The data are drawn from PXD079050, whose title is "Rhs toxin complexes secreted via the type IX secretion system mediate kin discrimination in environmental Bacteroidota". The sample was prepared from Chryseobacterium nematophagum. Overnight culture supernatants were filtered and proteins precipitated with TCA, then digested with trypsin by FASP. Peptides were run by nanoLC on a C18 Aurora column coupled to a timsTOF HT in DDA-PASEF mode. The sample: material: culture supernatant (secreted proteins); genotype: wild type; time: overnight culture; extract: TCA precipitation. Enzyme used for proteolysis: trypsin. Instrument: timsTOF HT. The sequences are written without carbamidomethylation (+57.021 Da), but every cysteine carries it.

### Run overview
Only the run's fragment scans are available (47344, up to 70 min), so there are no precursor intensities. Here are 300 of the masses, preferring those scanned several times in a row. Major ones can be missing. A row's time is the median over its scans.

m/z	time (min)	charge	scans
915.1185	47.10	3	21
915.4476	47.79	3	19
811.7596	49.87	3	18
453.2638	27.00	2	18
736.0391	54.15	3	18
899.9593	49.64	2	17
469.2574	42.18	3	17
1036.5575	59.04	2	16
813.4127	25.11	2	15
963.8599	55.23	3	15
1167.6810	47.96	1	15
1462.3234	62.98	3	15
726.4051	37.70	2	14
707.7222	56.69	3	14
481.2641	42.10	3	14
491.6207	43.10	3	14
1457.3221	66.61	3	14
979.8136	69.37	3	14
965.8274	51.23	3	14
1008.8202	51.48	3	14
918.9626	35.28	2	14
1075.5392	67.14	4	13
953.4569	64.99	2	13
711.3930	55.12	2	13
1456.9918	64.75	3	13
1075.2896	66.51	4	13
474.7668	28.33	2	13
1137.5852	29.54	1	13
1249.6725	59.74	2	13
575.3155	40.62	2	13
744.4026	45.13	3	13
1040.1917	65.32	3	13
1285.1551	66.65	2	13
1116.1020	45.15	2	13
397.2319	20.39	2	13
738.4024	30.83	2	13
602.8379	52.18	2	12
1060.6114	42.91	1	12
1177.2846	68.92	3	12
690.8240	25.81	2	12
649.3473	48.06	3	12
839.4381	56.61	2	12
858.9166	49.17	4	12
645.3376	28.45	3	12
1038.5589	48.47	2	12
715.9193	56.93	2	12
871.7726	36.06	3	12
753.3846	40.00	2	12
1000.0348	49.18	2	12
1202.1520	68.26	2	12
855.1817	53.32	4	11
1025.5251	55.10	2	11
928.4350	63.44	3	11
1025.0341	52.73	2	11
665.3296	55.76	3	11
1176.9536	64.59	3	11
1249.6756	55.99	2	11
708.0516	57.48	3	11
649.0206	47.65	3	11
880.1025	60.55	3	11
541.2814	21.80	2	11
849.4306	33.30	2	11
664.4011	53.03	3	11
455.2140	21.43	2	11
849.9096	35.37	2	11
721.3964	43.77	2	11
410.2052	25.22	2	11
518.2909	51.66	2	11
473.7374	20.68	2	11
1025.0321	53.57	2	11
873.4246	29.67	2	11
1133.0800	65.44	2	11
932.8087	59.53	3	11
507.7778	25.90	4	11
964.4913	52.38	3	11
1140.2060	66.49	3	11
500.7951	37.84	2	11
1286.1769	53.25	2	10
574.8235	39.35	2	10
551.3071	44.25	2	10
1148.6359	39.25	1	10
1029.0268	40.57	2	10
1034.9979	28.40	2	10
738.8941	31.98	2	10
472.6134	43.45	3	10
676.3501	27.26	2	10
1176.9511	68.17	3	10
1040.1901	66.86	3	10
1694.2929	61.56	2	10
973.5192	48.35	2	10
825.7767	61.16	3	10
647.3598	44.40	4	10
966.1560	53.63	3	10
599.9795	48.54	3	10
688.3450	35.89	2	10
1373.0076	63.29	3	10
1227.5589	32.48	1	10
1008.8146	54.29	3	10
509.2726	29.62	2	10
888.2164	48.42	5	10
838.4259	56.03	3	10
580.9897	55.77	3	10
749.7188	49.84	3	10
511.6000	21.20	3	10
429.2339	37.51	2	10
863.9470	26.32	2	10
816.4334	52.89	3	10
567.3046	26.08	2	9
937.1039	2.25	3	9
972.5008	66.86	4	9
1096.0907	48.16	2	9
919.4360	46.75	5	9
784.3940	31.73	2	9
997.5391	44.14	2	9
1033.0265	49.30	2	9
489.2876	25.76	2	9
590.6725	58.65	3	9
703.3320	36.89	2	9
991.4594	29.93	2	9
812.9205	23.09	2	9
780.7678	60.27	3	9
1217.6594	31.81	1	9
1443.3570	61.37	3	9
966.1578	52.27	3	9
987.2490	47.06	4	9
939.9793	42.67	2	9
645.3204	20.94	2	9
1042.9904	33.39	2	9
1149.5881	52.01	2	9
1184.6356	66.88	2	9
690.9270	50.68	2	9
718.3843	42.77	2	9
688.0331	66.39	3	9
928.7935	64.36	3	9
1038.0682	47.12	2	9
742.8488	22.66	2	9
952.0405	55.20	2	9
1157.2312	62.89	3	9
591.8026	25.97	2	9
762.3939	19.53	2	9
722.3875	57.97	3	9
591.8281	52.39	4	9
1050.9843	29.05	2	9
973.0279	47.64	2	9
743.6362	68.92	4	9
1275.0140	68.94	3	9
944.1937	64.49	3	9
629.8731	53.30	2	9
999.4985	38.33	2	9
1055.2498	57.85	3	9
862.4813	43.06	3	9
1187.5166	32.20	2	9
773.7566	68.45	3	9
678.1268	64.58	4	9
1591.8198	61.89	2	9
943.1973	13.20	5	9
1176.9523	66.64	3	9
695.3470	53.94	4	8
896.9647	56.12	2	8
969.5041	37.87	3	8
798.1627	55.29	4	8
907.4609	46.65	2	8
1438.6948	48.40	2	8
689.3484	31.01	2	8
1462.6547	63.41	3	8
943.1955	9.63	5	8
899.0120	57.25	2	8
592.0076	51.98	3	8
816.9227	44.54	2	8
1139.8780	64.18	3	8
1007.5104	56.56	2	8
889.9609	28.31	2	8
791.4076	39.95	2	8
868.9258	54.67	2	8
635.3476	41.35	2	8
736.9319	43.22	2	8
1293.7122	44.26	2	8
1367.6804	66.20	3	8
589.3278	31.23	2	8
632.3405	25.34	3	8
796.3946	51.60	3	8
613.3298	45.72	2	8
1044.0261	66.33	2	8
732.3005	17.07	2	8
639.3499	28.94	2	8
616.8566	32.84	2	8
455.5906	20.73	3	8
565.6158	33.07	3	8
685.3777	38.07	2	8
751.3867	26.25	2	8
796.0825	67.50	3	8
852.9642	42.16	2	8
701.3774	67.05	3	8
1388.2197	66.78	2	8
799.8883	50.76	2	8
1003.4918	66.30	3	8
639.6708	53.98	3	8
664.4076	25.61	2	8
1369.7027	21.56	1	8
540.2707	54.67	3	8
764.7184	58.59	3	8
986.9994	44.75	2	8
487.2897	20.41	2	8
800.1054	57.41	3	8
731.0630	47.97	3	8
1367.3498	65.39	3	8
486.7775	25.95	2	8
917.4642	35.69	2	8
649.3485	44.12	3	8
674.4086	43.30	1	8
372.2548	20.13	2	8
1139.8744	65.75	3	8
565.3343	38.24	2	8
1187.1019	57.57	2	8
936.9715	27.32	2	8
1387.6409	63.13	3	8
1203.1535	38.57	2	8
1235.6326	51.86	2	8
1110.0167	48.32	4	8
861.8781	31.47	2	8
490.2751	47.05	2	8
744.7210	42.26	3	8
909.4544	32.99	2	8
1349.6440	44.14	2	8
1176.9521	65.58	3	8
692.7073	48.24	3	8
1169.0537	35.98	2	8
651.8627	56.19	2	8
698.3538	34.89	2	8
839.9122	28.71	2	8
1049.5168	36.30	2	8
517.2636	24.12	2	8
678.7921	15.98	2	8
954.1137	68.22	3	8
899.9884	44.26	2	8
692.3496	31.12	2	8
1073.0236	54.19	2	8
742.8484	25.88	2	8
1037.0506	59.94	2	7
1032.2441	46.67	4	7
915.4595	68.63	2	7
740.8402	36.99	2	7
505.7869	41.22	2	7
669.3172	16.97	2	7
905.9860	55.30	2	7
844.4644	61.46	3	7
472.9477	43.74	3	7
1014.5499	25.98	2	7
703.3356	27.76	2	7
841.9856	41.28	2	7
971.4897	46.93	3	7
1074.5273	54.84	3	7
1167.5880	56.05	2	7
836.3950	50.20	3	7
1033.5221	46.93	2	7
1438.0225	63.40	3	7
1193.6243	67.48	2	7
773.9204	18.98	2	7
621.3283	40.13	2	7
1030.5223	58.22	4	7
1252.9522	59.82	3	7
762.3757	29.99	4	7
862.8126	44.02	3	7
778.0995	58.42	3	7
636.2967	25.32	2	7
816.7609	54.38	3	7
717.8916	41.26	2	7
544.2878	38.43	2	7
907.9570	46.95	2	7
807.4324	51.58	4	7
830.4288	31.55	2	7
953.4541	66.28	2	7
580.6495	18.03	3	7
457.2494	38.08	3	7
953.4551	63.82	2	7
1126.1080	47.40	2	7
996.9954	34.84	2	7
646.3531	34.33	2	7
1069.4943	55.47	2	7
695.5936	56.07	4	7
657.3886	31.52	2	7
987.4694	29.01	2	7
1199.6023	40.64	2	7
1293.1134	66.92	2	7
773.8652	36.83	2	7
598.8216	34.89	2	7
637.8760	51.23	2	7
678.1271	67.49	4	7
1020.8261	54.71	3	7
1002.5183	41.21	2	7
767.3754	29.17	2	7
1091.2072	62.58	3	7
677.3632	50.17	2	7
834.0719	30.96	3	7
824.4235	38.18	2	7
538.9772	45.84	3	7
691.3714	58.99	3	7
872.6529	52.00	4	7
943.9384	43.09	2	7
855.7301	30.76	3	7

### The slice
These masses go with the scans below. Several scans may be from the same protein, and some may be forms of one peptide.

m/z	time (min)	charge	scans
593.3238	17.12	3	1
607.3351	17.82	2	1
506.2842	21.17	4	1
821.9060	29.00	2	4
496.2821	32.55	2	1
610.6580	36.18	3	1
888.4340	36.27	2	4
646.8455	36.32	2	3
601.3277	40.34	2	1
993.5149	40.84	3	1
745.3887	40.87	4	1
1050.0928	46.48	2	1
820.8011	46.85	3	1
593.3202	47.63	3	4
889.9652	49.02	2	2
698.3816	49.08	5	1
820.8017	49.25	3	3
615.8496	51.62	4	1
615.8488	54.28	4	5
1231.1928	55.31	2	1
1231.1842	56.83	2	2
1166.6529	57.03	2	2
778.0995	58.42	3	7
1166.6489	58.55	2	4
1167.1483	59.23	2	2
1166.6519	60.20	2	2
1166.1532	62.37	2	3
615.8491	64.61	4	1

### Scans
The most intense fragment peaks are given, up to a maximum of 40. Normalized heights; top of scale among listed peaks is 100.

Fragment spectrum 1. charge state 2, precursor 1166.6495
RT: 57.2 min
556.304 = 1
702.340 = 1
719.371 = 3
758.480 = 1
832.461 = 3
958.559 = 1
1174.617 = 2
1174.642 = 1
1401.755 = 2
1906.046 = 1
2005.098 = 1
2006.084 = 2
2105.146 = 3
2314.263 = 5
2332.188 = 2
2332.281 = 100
Shortlist:
* NLVTGAYLVNITDEAGKVVLN(deam)K, 80%
Interpreted peaks: 556.304 -> b6; 702.340 -> b7-NH3; 719.371 -> b7; 758.480 -> y7; 832.461 -> b8; 958.559 -> y9; 1174.642 -> y11; 1401.755 -> y13; 2006.084 -> y19; 2105.146 -> y20; 2332.281 -> precursor

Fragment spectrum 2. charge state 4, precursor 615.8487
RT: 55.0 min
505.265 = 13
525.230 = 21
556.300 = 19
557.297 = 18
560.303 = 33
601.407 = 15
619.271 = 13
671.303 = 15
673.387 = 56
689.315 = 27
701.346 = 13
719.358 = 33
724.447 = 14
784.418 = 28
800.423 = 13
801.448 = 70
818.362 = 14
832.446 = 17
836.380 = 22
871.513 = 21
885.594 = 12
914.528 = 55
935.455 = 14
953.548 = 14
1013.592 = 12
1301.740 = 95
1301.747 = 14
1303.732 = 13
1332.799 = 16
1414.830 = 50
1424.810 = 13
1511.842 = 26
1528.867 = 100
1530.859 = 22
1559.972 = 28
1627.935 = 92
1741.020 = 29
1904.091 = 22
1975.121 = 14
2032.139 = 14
Shortlist:
* NLVTGAYLVN(deam)ITDEAGKVVLNKK, 35%
* NLVTGAYLVNITDEAGKVVLNKK via the M+1 peak, 20%
* N(deam)LVTGAYLVNITDEAGKVVLNKK, 20%
Interpreted peaks for the leading candidate: 556.300 -> b6; 601.407 -> y5; 719.358 -> b7; 832.446 -> b8; 871.513 -> y16^2; 885.594 -> y8; 1301.740 -> y12; 1414.830 -> y13; 1511.842 -> y14-H2O

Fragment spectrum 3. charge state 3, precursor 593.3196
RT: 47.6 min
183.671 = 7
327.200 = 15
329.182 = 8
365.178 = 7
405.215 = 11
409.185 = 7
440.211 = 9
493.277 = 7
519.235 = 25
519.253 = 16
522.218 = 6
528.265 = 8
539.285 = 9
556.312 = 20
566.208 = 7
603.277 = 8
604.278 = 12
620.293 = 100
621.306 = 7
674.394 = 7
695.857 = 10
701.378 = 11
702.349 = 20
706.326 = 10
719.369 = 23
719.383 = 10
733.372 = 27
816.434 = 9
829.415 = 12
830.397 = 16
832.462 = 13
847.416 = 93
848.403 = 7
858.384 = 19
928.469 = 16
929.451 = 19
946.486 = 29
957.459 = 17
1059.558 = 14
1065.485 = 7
Shortlist:
* NLVTGAYLVNITDEAGK, 99%
Interpreted peaks: 327.200 -> b3; 329.182 -> int(NIT); 405.215 -> int(GAYL); 519.235 -> y5; 539.285 -> b6-NH3; 556.312 -> b6; 620.293 -> y6; 702.349 -> b7-NH3; 719.369 -> b7; 733.372 -> y7; 829.415 -> y8-H2O; 830.397 -> y8-NH3; 832.462 -> b8; 847.416 -> y8; 928.469 -> y9-H2O; 929.451 -> y9-NH3; 946.486 -> y9; 1059.558 -> y10

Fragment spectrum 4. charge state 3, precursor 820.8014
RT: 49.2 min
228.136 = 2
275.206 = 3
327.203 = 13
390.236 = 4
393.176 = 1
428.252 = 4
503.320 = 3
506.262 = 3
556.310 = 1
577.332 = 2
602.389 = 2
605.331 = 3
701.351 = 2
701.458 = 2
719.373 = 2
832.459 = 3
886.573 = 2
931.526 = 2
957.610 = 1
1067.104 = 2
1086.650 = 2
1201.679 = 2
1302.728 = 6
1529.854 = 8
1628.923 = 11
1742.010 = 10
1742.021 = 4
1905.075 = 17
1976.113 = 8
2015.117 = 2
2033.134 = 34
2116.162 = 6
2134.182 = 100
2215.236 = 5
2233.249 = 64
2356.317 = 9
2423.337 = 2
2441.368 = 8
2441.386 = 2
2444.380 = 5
Against scan 3, the neutral mass is about 682.45 Da heavier. Recurring here: that scan's b3, b6, b7 and b8. Moved by the same mass: scan 3's y5 to 1201.679 (y11 here), y6 to 1302.728 (y12 here), y8 to 1529.854 (y14 here), y9 to 1628.923 (y15 here), y10 to 1742.010 (y16 here).
Shortlist:
* NLVTGAYLVNITDEAGKVVLN(deam)KK, 98%
Interpreted peaks: 228.136 -> b2; 275.206 -> y2; 327.203 -> b3; 390.236 -> y3; 393.176 -> int(TGAY); 428.252 -> b4; 503.320 -> y4; 556.310 -> b6; 602.389 -> y5; 701.458 -> y6; 719.373 -> b7; 832.459 -> b8; 886.573 -> y8; 931.526 -> b9; 957.610 -> y9; 1086.650 -> y10; 1201.679 -> y11; 1302.728 -> y12; 1529.854 -> y14; 1628.923 -> y15; 1742.010 -> y16; 1905.075 -> y17; 1976.113 -> y18; 2015.117 -> y19-H2O; 2033.134 -> y19; 2116.162 -> y20-H2O; 2134.182 -> y20; 2215.236 -> y21-H2O; 2233.249 -> y21

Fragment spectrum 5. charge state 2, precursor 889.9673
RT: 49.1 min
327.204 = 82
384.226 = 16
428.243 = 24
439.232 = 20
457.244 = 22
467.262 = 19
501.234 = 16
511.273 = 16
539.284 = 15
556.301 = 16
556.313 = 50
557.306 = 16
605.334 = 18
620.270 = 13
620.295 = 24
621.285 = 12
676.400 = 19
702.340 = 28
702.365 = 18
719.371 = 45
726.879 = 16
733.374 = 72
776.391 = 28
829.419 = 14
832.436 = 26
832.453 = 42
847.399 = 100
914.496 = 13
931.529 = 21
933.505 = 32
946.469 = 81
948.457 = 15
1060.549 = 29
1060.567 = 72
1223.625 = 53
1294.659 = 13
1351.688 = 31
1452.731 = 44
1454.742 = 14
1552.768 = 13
Compared with scan 3, this peptide measures about 0.98 Da heavier. Shared peaks include that scan's b3, b6, b7, b8, y6 and y7. Shifted by that mass: scan 3's y10 to 1060.549.
Shortlist:
* NLVTGAYLVN(deam)ITDEAGK, 99%
Interpreted peaks: 327.204 -> b3; 428.243 -> b4; 467.262 -> b5-H2O; 501.234 -> y5-H2O; 539.284 -> b6-NH3; 556.313 -> b6; 620.295 -> y6; 702.340 -> b7-NH3; 719.371 -> b7; 726.879 -> y14^2; 733.374 -> y7; 776.391 -> y15^2; 832.453 -> b8; 914.496 -> b9-NH3; 931.529 -> b9; 1060.549 -> y10; 1223.625 -> y11; 1294.659 -> y12; 1351.688 -> y13; 1452.731 -> y14

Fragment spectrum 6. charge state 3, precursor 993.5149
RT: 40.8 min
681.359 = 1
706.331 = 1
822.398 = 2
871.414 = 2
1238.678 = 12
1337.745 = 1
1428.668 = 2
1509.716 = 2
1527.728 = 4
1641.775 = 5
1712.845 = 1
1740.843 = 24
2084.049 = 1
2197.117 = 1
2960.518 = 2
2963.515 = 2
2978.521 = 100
Shortlist:
* VIHGGQHHESTTGSVNVPVFLTSTFAQK, 90%
Interpreted peaks: 681.359 -> y6; 706.331 -> b14-NH3^2; 1238.678 -> y11; 1337.745 -> y12; 1428.668 -> b14; 1509.716 -> b15-H2O; 1527.728 -> b15; 1641.775 -> b16; 1712.845 -> a17; 1740.843 -> b17; 2084.049 -> b20; 2197.117 -> b21; 2978.521 -> precursor

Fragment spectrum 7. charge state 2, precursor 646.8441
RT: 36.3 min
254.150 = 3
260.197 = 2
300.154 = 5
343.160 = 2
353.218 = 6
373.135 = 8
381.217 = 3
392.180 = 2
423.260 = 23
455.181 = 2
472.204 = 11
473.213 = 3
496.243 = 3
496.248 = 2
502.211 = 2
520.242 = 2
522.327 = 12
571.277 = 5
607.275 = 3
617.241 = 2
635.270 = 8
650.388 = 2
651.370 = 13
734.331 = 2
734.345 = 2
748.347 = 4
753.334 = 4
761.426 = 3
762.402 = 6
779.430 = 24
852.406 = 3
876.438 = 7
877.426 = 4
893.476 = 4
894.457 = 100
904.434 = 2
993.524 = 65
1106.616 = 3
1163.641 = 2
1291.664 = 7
Shortlist:
* EGIVN(deam)QQ(deam)VYLK, 90%
* EGIVN(deam)Q(deam)QVYLK, 5%
Localization is not certain.
Interpreted peaks for the leading candidate: 260.197 -> y2; 300.154 -> b3; 343.160 -> int(VN(deam)Q); 373.135 -> int(N(deam)QQ(deam)); 381.217 -> b4-H2O; 392.180 -> int(Q(deam)VY); 423.260 -> y3; 472.204 -> int(VN(deam)QQ(deam)); 496.243 -> b5-H2O; 520.242 -> int(QQ(deam)VY); 522.327 -> y4; 651.370 -> y5; 753.334 -> b7-H2O; 762.402 -> y6-NH3; 779.430 -> y6; 852.406 -> b8-H2O; 877.426 -> y7-NH3; 894.457 -> y7; 993.524 -> y8; 1106.616 -> y9; 1163.641 -> y10

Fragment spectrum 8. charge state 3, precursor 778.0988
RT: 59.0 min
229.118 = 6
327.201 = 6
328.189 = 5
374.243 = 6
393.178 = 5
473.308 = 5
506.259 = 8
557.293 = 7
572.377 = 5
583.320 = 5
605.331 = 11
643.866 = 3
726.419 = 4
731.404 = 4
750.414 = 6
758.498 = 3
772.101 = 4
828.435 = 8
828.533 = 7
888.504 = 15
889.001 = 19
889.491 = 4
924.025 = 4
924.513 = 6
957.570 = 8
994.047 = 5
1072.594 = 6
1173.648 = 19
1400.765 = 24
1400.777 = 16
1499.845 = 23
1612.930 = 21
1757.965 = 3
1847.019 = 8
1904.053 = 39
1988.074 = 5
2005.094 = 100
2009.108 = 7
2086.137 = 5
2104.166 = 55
Shortlist:
* N(deam)LVTGAYLVNITDEAGKVVLNK, 90%
Interpreted peaks: 229.118 -> b2; 327.201 -> int(LVN); 328.189 -> b3; 374.243 -> y3; 393.178 -> int(TGAY); 473.308 -> y4; 557.293 -> b6; 572.377 -> y5; 643.866 -> y12^2; 772.101 -> precursor-H2O^3; 828.533 -> y8; 888.504 -> y16^2; 889.001 -> y16^2 iso1; 924.025 -> y17^2; 957.570 -> y9; 994.047 -> y19-H2O^2; 1072.594 -> y10; 1173.648 -> y11; 1400.777 -> y13; 1499.845 -> y14; 1612.930 -> y15; 1757.965 -> y16-H2O; 1847.019 -> y17; 1904.053 -> y18; 1988.074 -> y19-NH3; 2005.094 -> y19; 2086.137 -> y20-H2O; 2104.166 -> y20

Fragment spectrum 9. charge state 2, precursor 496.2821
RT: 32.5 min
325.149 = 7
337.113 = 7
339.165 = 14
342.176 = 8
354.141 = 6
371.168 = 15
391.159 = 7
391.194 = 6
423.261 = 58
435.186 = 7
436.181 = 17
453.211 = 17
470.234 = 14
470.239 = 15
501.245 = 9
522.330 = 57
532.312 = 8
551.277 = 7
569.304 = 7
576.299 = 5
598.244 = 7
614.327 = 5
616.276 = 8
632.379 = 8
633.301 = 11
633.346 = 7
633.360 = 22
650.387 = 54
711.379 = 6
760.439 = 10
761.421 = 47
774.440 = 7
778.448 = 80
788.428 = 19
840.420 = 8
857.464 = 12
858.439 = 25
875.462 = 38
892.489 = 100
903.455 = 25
Shortlist:
* VNQQVYLK, 99%
Interpreted peaks: 325.149 -> b3-NH3; 342.176 -> b3; 371.168 -> int(NQQ); 423.261 -> y3; 453.211 -> b4-NH3; 470.234 -> b4; 522.330 -> y4; 569.304 -> b5; 633.360 -> y5-NH3; 650.387 -> y5; 761.421 -> y6-NH3; 778.448 -> y6; 875.462 -> y7-NH3; 892.489 -> y7

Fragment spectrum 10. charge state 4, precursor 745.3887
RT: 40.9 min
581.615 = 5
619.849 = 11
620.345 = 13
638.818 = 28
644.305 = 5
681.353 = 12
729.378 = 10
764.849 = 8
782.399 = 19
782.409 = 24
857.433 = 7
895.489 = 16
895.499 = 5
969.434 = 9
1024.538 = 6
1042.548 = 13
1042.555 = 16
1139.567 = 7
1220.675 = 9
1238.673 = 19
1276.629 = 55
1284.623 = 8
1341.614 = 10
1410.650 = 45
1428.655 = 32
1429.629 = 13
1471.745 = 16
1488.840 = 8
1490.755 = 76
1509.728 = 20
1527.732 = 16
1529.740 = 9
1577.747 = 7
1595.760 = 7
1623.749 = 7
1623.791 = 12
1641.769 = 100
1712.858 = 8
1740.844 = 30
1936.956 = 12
The same neutral mass as scan 6, at another charge and at about the same time. The peaks in common include that scan's b14, b15, b16, b17, y6 and y11.
Shortlist:
* VIHGGQHHESTTGSVNVPVFLTSTFAQK, 90%
Interpreted peaks: 619.849 -> y11^2; 620.345 -> y11^2 iso1; 681.353 -> y6; 729.378 -> b7; 782.409 -> y7; 895.489 -> y8; 1024.538 -> y9-H2O; 1042.555 -> y9; 1220.675 -> y11-H2O; 1238.673 -> y11; 1284.623 -> b12; 1341.614 -> b13; 1410.650 -> b14-H2O; 1428.655 -> b14; 1509.728 -> b15-H2O; 1527.732 -> b15; 1623.749 -> b16-H2O; 1641.769 -> b16; 1740.844 -> b17; 1936.956 -> b19

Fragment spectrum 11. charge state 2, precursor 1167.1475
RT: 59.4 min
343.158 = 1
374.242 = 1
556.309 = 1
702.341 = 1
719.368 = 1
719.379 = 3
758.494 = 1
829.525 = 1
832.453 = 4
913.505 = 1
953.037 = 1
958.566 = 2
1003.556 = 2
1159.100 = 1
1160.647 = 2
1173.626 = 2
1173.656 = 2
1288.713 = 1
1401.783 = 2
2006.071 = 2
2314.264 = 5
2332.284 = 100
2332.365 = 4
Shortlist:
* NLVTGAYLVNITDEAGKVVLN(deam)K via the M+1 peak, 90%
Interpreted peaks: 556.309 -> b6; 702.341 -> b7-NH3; 719.368 -> b7; 758.494 -> y7; 829.525 -> y8; 832.453 -> b8; 913.505 -> b9-H2O; 953.037 -> y18^2; 958.566 -> y9; 1003.556 -> y19^2; 1401.783 -> y13; 2006.071 -> y19; 2332.284 -> precursor

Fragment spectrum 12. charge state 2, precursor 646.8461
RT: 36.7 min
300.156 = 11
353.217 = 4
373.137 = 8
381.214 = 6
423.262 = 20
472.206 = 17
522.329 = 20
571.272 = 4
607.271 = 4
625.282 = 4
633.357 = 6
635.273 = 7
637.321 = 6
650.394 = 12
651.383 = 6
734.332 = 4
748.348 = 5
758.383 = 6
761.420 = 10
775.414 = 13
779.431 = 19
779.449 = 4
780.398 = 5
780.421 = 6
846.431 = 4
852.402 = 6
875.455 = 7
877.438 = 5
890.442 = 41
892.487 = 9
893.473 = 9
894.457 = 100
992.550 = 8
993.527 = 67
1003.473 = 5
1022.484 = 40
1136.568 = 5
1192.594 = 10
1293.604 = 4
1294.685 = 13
Same precursor as scan 7 and at about the same time. A modification may sit on another residue here, which would move the fragments between the two sites. Recurring here: scan 7's b3, y3, y4, y6, y7 and y8.
Shortlist:
* EGIVN(deam)Q(deam)QVYLK, 90%
* EGIVN(deam)QQ(deam)VYLK, 5%
Localization is not certain.
Interpreted peaks for the leading candidate: 300.156 -> b3; 373.137 -> int(N(deam)Q(deam)Q); 381.214 -> b4-H2O; 423.262 -> y3; 472.206 -> int(VN(deam)Q(deam)Q); 522.329 -> y4; 625.282 -> b6-H2O; 633.357 -> y5-NH3; 650.394 -> y5; 779.431 -> y6; 877.438 -> y7-NH3; 894.457 -> y7; 993.527 -> y8

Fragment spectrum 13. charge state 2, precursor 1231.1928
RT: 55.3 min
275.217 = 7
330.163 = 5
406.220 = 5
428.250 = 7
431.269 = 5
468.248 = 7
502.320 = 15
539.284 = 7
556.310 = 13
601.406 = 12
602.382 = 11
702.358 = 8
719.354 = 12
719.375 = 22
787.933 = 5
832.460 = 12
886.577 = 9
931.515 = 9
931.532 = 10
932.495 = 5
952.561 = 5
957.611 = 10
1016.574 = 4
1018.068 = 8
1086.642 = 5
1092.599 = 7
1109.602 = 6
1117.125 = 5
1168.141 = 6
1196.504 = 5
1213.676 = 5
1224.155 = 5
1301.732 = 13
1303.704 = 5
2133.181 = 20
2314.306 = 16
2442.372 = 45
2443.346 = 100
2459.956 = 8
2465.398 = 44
Shortlist:
* NLVTGAYLVNITDEAGKVVLN(deam)KK via the M+1 peak, 85%
Interpreted peaks: 428.250 -> b4; 468.248 -> b5-NH3; 539.284 -> b6-NH3; 556.310 -> b6; 602.382 -> y5; 702.358 -> b7-NH3; 719.375 -> b7; 832.460 -> b8; 886.577 -> y8; 931.532 -> b9; 957.611 -> y9; 1086.642 -> y10; 1117.125 -> y21^2; 2314.306 -> b22

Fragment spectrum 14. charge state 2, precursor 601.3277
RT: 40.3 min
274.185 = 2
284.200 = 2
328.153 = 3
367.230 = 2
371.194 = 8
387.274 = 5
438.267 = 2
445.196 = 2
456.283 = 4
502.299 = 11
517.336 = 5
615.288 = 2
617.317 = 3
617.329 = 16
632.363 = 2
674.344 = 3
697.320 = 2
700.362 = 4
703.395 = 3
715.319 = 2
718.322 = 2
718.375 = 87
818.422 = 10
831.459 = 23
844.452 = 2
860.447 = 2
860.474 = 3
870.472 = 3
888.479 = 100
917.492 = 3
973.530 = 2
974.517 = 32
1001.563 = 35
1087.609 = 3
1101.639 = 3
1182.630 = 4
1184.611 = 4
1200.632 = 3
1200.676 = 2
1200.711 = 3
Shortlist:
* AELGITDDLVR, 99%
Interpreted peaks: 274.185 -> y2; 371.194 -> b4; 387.274 -> y3; 445.196 -> int(ITDD); 502.299 -> y4; 617.329 -> y5; 718.375 -> y6; 831.459 -> y7; 870.472 -> y8-H2O; 888.479 -> y8; 1001.563 -> y9
Apparently also in the isolation window: IIGVDADGSILK, 2+, precursor 600.85. Ions: 284.200 -> b3; 517.336 -> y5; 632.363 -> y6; 818.422 -> y8; 917.492 -> y9; 974.517 -> y10; 1087.609 -> y11

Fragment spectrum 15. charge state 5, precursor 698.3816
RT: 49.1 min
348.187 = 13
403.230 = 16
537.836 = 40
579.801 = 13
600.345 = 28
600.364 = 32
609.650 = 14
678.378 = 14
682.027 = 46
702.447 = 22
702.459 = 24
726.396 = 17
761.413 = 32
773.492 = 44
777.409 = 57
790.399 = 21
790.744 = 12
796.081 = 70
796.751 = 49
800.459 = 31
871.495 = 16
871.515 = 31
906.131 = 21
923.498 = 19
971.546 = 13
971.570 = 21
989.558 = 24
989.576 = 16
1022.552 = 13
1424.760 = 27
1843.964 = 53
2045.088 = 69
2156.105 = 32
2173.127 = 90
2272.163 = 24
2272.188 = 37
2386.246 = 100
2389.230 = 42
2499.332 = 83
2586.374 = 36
Shortlist:
* LKVFTLAESLGGVESLANHPALMTHASIPAEKR, 90%
Interpreted peaks: 600.345 -> y5; 682.027 -> y19^3; 702.459 -> b6; 761.413 -> y14^2; 773.492 -> b7; 796.081 -> y23^3; 800.459 -> y7; 871.495 -> y8; 971.546 -> b9-H2O; 989.558 -> b9; 1022.552 -> y19^2; 1424.760 -> y13; 1843.964 -> y17; 2156.105 -> y20-NH3; 2173.127 -> y20; 2272.188 -> y21; 2386.246 -> y23; 2499.332 -> y24; 2586.374 -> y25

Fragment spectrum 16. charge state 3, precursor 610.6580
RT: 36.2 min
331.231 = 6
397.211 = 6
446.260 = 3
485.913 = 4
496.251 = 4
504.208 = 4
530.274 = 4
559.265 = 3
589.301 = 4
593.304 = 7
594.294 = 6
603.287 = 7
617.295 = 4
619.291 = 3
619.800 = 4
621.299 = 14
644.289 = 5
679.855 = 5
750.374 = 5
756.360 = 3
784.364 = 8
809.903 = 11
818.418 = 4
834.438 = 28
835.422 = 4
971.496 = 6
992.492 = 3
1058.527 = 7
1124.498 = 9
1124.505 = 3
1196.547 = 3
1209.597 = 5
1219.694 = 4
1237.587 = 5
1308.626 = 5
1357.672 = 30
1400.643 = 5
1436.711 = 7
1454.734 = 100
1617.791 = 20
Shortlist:
* VIYPGLESHPQYDLAK, 99%
Interpreted peaks: 331.231 -> y3; 397.211 -> int(PGLE); 446.260 -> y4; 504.208 -> int(PQYD); 594.294 -> y10^2; 617.295 -> int(PQYDL); 621.299 -> int(PGLESH); 750.374 -> b13^2; 834.438 -> y7; 971.496 -> y8; 1058.527 -> y9; 1357.672 -> y12; 1436.711 -> y13-H2O; 1454.734 -> y13; 1617.791 -> y14

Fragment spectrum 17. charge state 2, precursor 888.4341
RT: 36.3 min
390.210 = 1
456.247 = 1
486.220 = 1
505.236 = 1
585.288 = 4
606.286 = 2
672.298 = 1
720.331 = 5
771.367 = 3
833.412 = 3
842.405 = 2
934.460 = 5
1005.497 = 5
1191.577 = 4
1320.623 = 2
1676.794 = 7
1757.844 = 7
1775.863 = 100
Shortlist: no confident match

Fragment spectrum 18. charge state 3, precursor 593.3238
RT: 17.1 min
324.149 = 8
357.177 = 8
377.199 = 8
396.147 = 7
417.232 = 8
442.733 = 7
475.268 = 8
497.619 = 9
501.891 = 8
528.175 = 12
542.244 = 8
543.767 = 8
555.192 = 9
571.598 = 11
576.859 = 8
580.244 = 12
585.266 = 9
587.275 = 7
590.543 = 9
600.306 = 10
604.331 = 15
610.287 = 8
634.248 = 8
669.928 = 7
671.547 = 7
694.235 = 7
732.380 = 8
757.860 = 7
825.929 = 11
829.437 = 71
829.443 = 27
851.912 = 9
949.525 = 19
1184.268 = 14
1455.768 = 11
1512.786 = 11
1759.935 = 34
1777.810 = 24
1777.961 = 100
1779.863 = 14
Shortlist:
* KHVKPSASNPQGGITEK, 90%
Interpreted peaks: 377.199 -> y3; 475.268 -> b9^2; 604.331 -> y6; 732.380 -> y7; 829.443 -> y8; 949.525 -> b9; 1512.786 -> y15; 1777.961 -> precursor

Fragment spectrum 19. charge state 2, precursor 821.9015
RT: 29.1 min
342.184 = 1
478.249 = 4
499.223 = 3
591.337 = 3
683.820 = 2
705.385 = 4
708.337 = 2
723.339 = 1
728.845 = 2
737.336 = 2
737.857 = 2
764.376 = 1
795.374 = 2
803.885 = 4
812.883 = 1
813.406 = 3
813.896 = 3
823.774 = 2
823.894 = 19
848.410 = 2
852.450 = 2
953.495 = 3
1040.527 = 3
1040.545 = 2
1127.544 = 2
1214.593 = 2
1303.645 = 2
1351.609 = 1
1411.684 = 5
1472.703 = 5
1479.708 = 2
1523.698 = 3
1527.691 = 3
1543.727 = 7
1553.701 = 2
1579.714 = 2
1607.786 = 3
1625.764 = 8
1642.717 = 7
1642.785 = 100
Shortlist:
* VAGNSSSSTFNITTEK, 99%
Interpreted peaks: 478.249 -> y4; 591.337 -> y5; 705.385 -> y6; 708.337 -> y13^2; 852.450 -> y7; 953.495 -> y8; 1040.527 -> y9; 1214.593 -> y11; 1472.703 -> y14; 1543.727 -> y15

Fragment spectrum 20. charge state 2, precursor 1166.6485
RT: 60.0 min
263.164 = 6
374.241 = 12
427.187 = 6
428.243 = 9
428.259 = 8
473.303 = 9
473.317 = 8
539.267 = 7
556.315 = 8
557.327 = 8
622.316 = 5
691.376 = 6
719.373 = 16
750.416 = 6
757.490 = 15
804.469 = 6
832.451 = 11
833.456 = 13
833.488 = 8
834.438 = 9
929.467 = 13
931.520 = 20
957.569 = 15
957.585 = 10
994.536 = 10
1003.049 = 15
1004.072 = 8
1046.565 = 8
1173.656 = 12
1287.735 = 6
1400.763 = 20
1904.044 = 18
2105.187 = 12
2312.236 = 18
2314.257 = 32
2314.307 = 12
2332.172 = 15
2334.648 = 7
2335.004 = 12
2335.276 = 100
Shortlist:
* NLVTGAYLVNITDEAGKVVLNK via the M+1 peak, 90%
Interpreted peaks: 374.241 -> y3; 428.243 -> b4; 473.303 -> y4; 556.315 -> b6; 691.376 -> a7; 719.373 -> b7; 750.416 -> y14^2; 757.490 -> y7; 832.451 -> b8; 833.456 -> b8 iso1; 931.520 -> b9; 957.569 -> y9; 994.536 -> y19-NH3^2; 1003.049 -> y19^2; 1173.656 -> y11; 1400.763 -> y13; 1904.044 -> y18

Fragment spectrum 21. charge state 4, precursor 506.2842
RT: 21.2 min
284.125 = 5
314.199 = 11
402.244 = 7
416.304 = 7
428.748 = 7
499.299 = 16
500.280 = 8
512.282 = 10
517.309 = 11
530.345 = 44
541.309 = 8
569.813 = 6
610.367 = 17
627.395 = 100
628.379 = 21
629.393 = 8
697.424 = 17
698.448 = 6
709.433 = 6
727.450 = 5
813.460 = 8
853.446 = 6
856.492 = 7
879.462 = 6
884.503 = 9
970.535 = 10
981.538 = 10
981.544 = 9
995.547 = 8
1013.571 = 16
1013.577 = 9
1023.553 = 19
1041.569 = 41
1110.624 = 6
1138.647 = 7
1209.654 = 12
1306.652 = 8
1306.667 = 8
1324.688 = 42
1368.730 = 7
Shortlist: no peptide assigned

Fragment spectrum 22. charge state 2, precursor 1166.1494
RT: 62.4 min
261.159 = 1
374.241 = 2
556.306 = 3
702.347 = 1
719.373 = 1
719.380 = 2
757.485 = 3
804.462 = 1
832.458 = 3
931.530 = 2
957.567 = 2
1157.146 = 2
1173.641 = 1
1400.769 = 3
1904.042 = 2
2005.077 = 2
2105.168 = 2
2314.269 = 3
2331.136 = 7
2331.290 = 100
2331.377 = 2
Compared with scan 8, this peptide measures about 0.99 Da lighter. Recurring here: that scan's y3, y9, y11, y13, y18 and y19. Moved by the same mass: scan 8's b6 to 556.306.
Shortlist:
* NLVTGAYLVNITDEAGKVVLNK, 99%
Interpreted peaks: 261.159 -> y2; 374.241 -> y3; 556.306 -> b6; 702.347 -> b7-NH3; 719.373 -> b7; 757.485 -> y7; 804.462 -> a8; 832.458 -> b8; 931.530 -> b9; 957.567 -> y9; 1157.146 -> precursor-H2O^2; 1173.641 -> y11; 1400.769 -> y13; 1904.042 -> y18; 2005.077 -> y19; 2331.290 -> precursor

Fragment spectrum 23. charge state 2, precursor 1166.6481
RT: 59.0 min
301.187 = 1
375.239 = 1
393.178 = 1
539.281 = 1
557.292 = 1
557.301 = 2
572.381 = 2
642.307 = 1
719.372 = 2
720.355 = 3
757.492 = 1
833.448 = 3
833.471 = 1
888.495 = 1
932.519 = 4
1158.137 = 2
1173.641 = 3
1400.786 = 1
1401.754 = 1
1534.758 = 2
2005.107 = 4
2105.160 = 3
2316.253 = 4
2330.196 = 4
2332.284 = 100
Same neutral mass as scan 8, in a different charge state and at about the same time. The peaks in common include that scan's b6, y5, y11, y13, y16^2 and y19.
Shortlist:
* N(deam)LVTGAYLVNITDEAGKVVLNK, 80%
Interpreted peaks: 539.281 -> b6-H2O; 557.292 -> b6; 572.381 -> y5; 720.355 -> b7; 757.492 -> y7; 833.448 -> b8; 888.495 -> y16^2; 932.519 -> b9; 1158.137 -> precursor-NH3^2; 1173.641 -> y11; 1400.786 -> y13; 2005.107 -> y19; 2332.284 -> precursor

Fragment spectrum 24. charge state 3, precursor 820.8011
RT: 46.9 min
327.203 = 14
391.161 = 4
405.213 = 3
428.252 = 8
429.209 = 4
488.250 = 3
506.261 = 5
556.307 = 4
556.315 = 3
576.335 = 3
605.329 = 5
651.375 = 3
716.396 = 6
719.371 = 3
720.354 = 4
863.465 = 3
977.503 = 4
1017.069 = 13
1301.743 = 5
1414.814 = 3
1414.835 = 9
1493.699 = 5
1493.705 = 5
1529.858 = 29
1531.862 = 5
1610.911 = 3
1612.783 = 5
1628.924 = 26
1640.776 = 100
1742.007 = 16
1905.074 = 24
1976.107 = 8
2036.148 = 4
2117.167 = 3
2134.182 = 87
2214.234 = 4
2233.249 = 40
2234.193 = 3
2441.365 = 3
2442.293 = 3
The same precursor as scan 4, but 2 min earlier. A modification may sit on another residue here, which would move the fragments between the two sites. The peaks in common include scan 4's b7, y14, y15, y16, y17, y18, y20 and y21.
Shortlist:
* NLVTGAYLVN(deam)ITDEAGKVVLNKK, 90%
Interpreted peaks: 327.203 -> b3; 405.213 -> int(GAYL); 428.252 -> b4; 556.307 -> b6; 651.375 -> y12^2; 719.371 -> b7; 1017.069 -> y19^2; 1301.743 -> y12; 1414.835 -> y13; 1529.858 -> y14; 1610.911 -> y15-H2O; 1628.924 -> y15; 1742.007 -> y16; 1905.074 -> y17; 1976.107 -> y18; 2117.167 -> y20-NH3; 2134.182 -> y20; 2233.249 -> y21

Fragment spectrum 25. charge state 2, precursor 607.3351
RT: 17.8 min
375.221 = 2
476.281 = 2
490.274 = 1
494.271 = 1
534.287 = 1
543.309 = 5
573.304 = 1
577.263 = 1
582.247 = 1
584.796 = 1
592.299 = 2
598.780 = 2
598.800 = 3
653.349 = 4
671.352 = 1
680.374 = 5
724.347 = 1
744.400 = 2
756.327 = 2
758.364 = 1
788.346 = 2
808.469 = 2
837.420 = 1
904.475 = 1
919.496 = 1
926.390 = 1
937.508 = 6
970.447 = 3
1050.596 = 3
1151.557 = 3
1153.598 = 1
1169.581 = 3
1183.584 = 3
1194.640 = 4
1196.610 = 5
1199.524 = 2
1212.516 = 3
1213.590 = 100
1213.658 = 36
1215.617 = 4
Shortlist:
* YLEKHPAVEK, 90%
Interpreted peaks: 375.221 -> y3; 534.287 -> b4; 543.309 -> y5; 653.349 -> b5-H2O; 671.352 -> b5; 680.374 -> y6; 808.469 -> y7; 919.496 -> y8-H2O; 937.508 -> y8; 1050.596 -> y9; 1213.658 -> precursor

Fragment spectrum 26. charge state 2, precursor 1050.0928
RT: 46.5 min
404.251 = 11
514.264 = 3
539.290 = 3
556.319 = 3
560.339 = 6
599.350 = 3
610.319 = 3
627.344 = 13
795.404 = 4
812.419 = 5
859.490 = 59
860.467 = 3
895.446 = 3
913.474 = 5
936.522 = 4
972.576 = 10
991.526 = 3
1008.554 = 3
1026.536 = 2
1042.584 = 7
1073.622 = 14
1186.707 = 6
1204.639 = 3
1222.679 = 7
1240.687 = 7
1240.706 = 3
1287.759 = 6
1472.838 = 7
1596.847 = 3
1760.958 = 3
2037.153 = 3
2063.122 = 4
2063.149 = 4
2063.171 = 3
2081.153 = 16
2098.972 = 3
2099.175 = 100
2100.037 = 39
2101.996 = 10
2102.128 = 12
Shortlist:
* LNINTAGQTLTLPTTGVTVGK, 99%
Interpreted peaks: 404.251 -> y4; 539.290 -> b5-NH3; 556.319 -> b5; 560.339 -> y6; 599.350 -> a6; 610.319 -> b6-NH3; 627.344 -> b6; 795.404 -> b8-NH3; 812.419 -> b8; 859.490 -> y9; 895.446 -> b9-H2O; 913.474 -> b9; 936.522 -> y19^2; 972.576 -> y10; 1008.554 -> b10-H2O; 1073.622 -> y11; 1186.707 -> y12; 1222.679 -> b12-H2O; 1240.687 -> b12; 1287.759 -> y13; 1472.838 -> y15; 1596.847 -> b16; 2099.175 -> precursor

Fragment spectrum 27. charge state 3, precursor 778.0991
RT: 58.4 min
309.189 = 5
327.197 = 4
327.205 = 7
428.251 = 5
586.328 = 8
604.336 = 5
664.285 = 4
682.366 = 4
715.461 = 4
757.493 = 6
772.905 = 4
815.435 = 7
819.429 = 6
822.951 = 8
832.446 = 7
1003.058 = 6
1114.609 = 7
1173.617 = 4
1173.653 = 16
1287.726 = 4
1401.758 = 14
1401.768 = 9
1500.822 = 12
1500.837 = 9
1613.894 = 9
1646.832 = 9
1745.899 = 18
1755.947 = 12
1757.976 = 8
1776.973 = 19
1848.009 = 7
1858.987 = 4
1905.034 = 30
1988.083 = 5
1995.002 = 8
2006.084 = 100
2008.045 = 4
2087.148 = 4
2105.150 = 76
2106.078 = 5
Against scan 22, the neutral mass is about 0.99 Da heavier. The peaks in common include scan 22's y7 and y11. Shifted by that mass: that scan's y13 to 1401.758, y18 to 1905.034, y19 to 2006.084.
Shortlist:
* NLVTGAYLVN(deam)ITDEAGKVVLNK, 80%
Interpreted peaks: 309.189 -> b3-H2O; 327.205 -> b3; 428.251 -> b4; 757.493 -> y7; 815.435 -> b8-NH3; 1173.653 -> y11; 1401.758 -> y13; 1500.822 -> y14; 1776.973 -> y16; 1848.009 -> y17; 1905.034 -> y18; 1988.083 -> y19-H2O; 2006.084 -> y19; 2087.148 -> y20-H2O; 2105.150 -> y20

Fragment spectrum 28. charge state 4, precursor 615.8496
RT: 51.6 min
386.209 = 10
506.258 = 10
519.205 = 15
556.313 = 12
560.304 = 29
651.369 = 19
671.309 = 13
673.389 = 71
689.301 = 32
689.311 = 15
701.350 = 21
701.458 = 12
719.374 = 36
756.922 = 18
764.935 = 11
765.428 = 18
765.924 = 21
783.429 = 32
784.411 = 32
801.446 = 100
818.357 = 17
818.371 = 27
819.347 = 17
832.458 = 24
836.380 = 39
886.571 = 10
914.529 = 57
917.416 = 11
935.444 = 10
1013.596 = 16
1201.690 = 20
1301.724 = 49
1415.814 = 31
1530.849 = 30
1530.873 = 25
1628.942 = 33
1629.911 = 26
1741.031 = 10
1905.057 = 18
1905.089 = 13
Same neutral mass as scan 24, in a different charge state, but 5 min later. A modification may sit on another residue here, which would move the fragments between the two sites. The peaks in common include that scan's b6, b7, y15 and y17.
Shortlist:
* NLVTGAYLVNITDEAGKVVLN(deam)KK, 80%
Interpreted peaks: 556.313 -> b6; 701.350 -> b7-H2O; 701.458 -> y6; 719.374 -> b7; 756.922 -> y14-NH3^2; 765.428 -> y14^2; 765.924 -> y14^2 iso1; 832.458 -> b8; 886.571 -> y8; 1201.690 -> y11; 1415.814 -> y13; 1628.942 -> y15; 1905.057 -> y17

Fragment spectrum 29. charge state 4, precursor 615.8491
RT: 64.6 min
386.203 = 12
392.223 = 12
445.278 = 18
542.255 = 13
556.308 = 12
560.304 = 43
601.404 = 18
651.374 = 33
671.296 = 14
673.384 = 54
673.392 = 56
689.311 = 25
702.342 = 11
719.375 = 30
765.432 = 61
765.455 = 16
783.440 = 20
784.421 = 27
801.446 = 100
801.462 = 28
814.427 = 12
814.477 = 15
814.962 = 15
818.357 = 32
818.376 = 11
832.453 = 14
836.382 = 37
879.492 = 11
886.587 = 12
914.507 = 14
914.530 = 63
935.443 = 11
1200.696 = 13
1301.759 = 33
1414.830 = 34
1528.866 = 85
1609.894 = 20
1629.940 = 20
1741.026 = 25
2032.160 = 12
The same neutral mass as scan 24, at another charge, but 18 min later. Shared peaks include that scan's b6, b7, y12, y12^2 and y13.
Shortlist:
* NLVTGAYLVN(deam)ITDEAGKVVLNKK, 85%
Interpreted peaks: 386.203 -> int(EAGK); 556.308 -> b6; 601.404 -> y5; 651.374 -> y12^2; 702.342 -> b7-NH3; 719.375 -> b7; 765.432 -> y14^2; 814.962 -> y15^2; 832.453 -> b8; 914.507 -> b9-NH3; 1200.696 -> y11; 1301.759 -> y12; 1414.830 -> y13

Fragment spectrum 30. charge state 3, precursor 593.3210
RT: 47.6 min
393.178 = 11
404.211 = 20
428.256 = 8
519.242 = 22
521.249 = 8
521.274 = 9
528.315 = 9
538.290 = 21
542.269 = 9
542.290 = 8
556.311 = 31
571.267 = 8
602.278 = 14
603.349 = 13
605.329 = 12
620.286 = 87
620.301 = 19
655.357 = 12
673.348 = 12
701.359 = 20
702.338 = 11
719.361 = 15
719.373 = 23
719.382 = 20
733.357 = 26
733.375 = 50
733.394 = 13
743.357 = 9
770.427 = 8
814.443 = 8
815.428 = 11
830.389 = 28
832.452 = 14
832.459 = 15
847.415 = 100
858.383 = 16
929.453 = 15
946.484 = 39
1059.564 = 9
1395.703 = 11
The same precursor as scan 3 and at about the same time. The peaks in common include that scan's b7, b8, y5, y6, y7, y8, y9 and y10.
Shortlist:
* NLVTGAYLVNITDEAGK, 99%
Interpreted peaks: 393.178 -> int(TGAY); 404.211 -> y4; 428.256 -> b4; 519.242 -> y5; 528.315 -> a6; 556.311 -> b6; 602.278 -> y6-H2O; 620.286 -> y6; 701.359 -> b7-H2O; 702.338 -> b7-NH3; 719.373 -> b7; 733.375 -> y7; 814.443 -> b8-H2O; 815.428 -> b8-NH3; 830.389 -> y8-NH3; 832.452 -> y16^2; 832.459 -> b8; 847.415 -> y8; 929.453 -> y9-NH3; 946.484 -> y9; 1059.564 -> y10

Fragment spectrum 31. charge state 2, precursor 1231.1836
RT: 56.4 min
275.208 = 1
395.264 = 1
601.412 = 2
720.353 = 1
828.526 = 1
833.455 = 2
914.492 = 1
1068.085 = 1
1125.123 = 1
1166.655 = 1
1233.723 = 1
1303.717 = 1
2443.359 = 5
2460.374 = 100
Shortlist:
* N(deam)LVTGAYLVN(deam)ITDEAGKVVLNKK, 30%
* N(deam)LVTGAYLVNITDEAGKVVLNKK via the M+1 peak, 15%
* N(deam)LVTGAYLVNITDEAGKVVLN(deam)KK, 5%
Interpreted peaks for the leading candidate: 275.208 -> y2; 601.412 -> y5; 720.353 -> b7; 833.455 -> b8; 914.492 -> b9-H2O

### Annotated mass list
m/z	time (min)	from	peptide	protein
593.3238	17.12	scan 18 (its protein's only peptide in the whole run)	KHVKPSASNPQGGITEK	rplX (rests on one peptide)
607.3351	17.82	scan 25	YLEKHPAVEK	Cystathionine gamma-synthase (A0A3M7LBQ6)
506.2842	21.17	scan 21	unlabelled	-
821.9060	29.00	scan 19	VAGNSSSSTFNITTEK	T9SS C-terminal target domain-containing protein (A0A3M7LFQ9)
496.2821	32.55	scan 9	VNQQVYLK	T9SS C-terminal target domain-containing protein (A0A3M7LGI3)
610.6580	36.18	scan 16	VIYPGLESHPQYDLAK	Cystathionine gamma-synthase (A0A3M7LBQ6)
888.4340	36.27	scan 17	unlabelled	-
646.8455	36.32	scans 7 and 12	EGIVN(deam)QQ(deam)VYLK (site uncertain)	T9SS C-terminal target domain-containing protein (A0A3M7LGI3)
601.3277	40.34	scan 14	AELGITDDLVR	Cystathionine gamma-synthase (A0A3M7LBQ6)
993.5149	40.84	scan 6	VIHGGQHHESTTGSVNVPVFLTSTFAQK	Cystathionine gamma-synthase (A0A3M7LBQ6)
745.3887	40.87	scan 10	VIHGGQHHESTTGSVNVPVFLTSTFAQK	Cystathionine gamma-synthase (A0A3M7LBQ6)
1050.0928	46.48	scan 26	LNINTAGQTLTLPTTGVTVGK	T9SS C-terminal target domain-containing protein (A0A3M7LFQ9)
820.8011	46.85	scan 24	NLVTGAYLVN(deam)ITDEAGKVVLNKK	T9SS C-terminal target domain-containing protein (A0A3M7LGI3)
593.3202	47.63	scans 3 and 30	NLVTGAYLVNITDEAGK	T9SS C-terminal target domain-containing protein (A0A3M7LGI3)
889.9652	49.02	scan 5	NLVTGAYLVN(deam)ITDEAGK	T9SS C-terminal target domain-containing protein (A0A3M7LGI3)
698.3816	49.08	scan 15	LKVFTLAESLGGVESLANHPALMTHASIPAEKR	Cystathionine gamma-synthase (A0A3M7LBQ6)
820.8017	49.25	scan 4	NLVTGAYLVNITDEAGKVVLN(deam)KK	T9SS C-terminal target domain-containing protein (A0A3M7LGI3)
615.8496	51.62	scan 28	NLVTGAYLVNITDEAGKVVLN(deam)KK (uncertain)	T9SS C-terminal target domain-containing protein (A0A3M7LGI3), if the peptide is right
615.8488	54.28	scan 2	NLVTGAYLVN(deam)ITDEAGKVVLNKK (only a guess)	T9SS C-terminal target domain-containing protein (A0A3M7LGI3), if the peptide is right
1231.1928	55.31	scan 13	NLVTGAYLVNITDEAGKVVLN(deam)KK via the M+1 peak	T9SS C-terminal target domain-containing protein (A0A3M7LGI3)
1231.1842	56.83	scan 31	N(deam)LVTGAYLVN(deam)ITDEAGKVVLNKK (only a guess)	T9SS C-terminal target domain-containing protein (A0A3M7LGI3), if the peptide is right
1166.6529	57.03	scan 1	NLVTGAYLVNITDEAGKVVLN(deam)K (uncertain)	T9SS C-terminal target domain-containing protein (A0A3M7LGI3), if the peptide is right
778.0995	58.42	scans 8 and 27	N(deam)LVTGAYLVNITDEAGKVVLNK	T9SS C-terminal target domain-containing protein (A0A3M7LGI3)
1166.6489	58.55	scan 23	N(deam)LVTGAYLVNITDEAGKVVLNK (uncertain)	T9SS C-terminal target domain-containing protein (A0A3M7LGI3), if the peptide is right
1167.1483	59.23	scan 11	NLVTGAYLVNITDEAGKVVLN(deam)K via the M+1 peak	T9SS C-terminal target domain-containing protein (A0A3M7LGI3)
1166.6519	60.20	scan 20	NLVTGAYLVNITDEAGKVVLNK via the M+1 peak	T9SS C-terminal target domain-containing protein (A0A3M7LGI3)
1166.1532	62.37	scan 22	NLVTGAYLVNITDEAGKVVLNK	T9SS C-terminal target domain-containing protein (A0A3M7LGI3)
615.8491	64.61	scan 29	NLVTGAYLVN(deam)ITDEAGKVVLNKK	T9SS C-terminal target domain-containing protein (A0A3M7LGI3)

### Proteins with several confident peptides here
- Scans 3, 4, 5, 7, 8, 9, 11, 12, 13, 20, 22, 24, 29 and 30: 5 peptides of T9SS C-terminal target domain-containing protein (D1632_00030, A0A3M7LGI3). These scans cover residues 350-383 of its 388 residues. Scans 1, 2, 23, 27, 28 and 31 may belong here too.
- Scans 6, 10, 14, 15, 16 and 25: 5 peptides of Cystathionine gamma-synthase (D1632_07200, A0A3M7LBQ6). These scans cover residues 7-34, 262-287 and 316-359 of its 379 residues.
- Scans 19 and 26: 2 peptides of T9SS C-terminal target domain-containing protein (D1632_03355, A0A3M7LFQ9). These scans cover residues 105-120 and 135-155 of its 206 residues.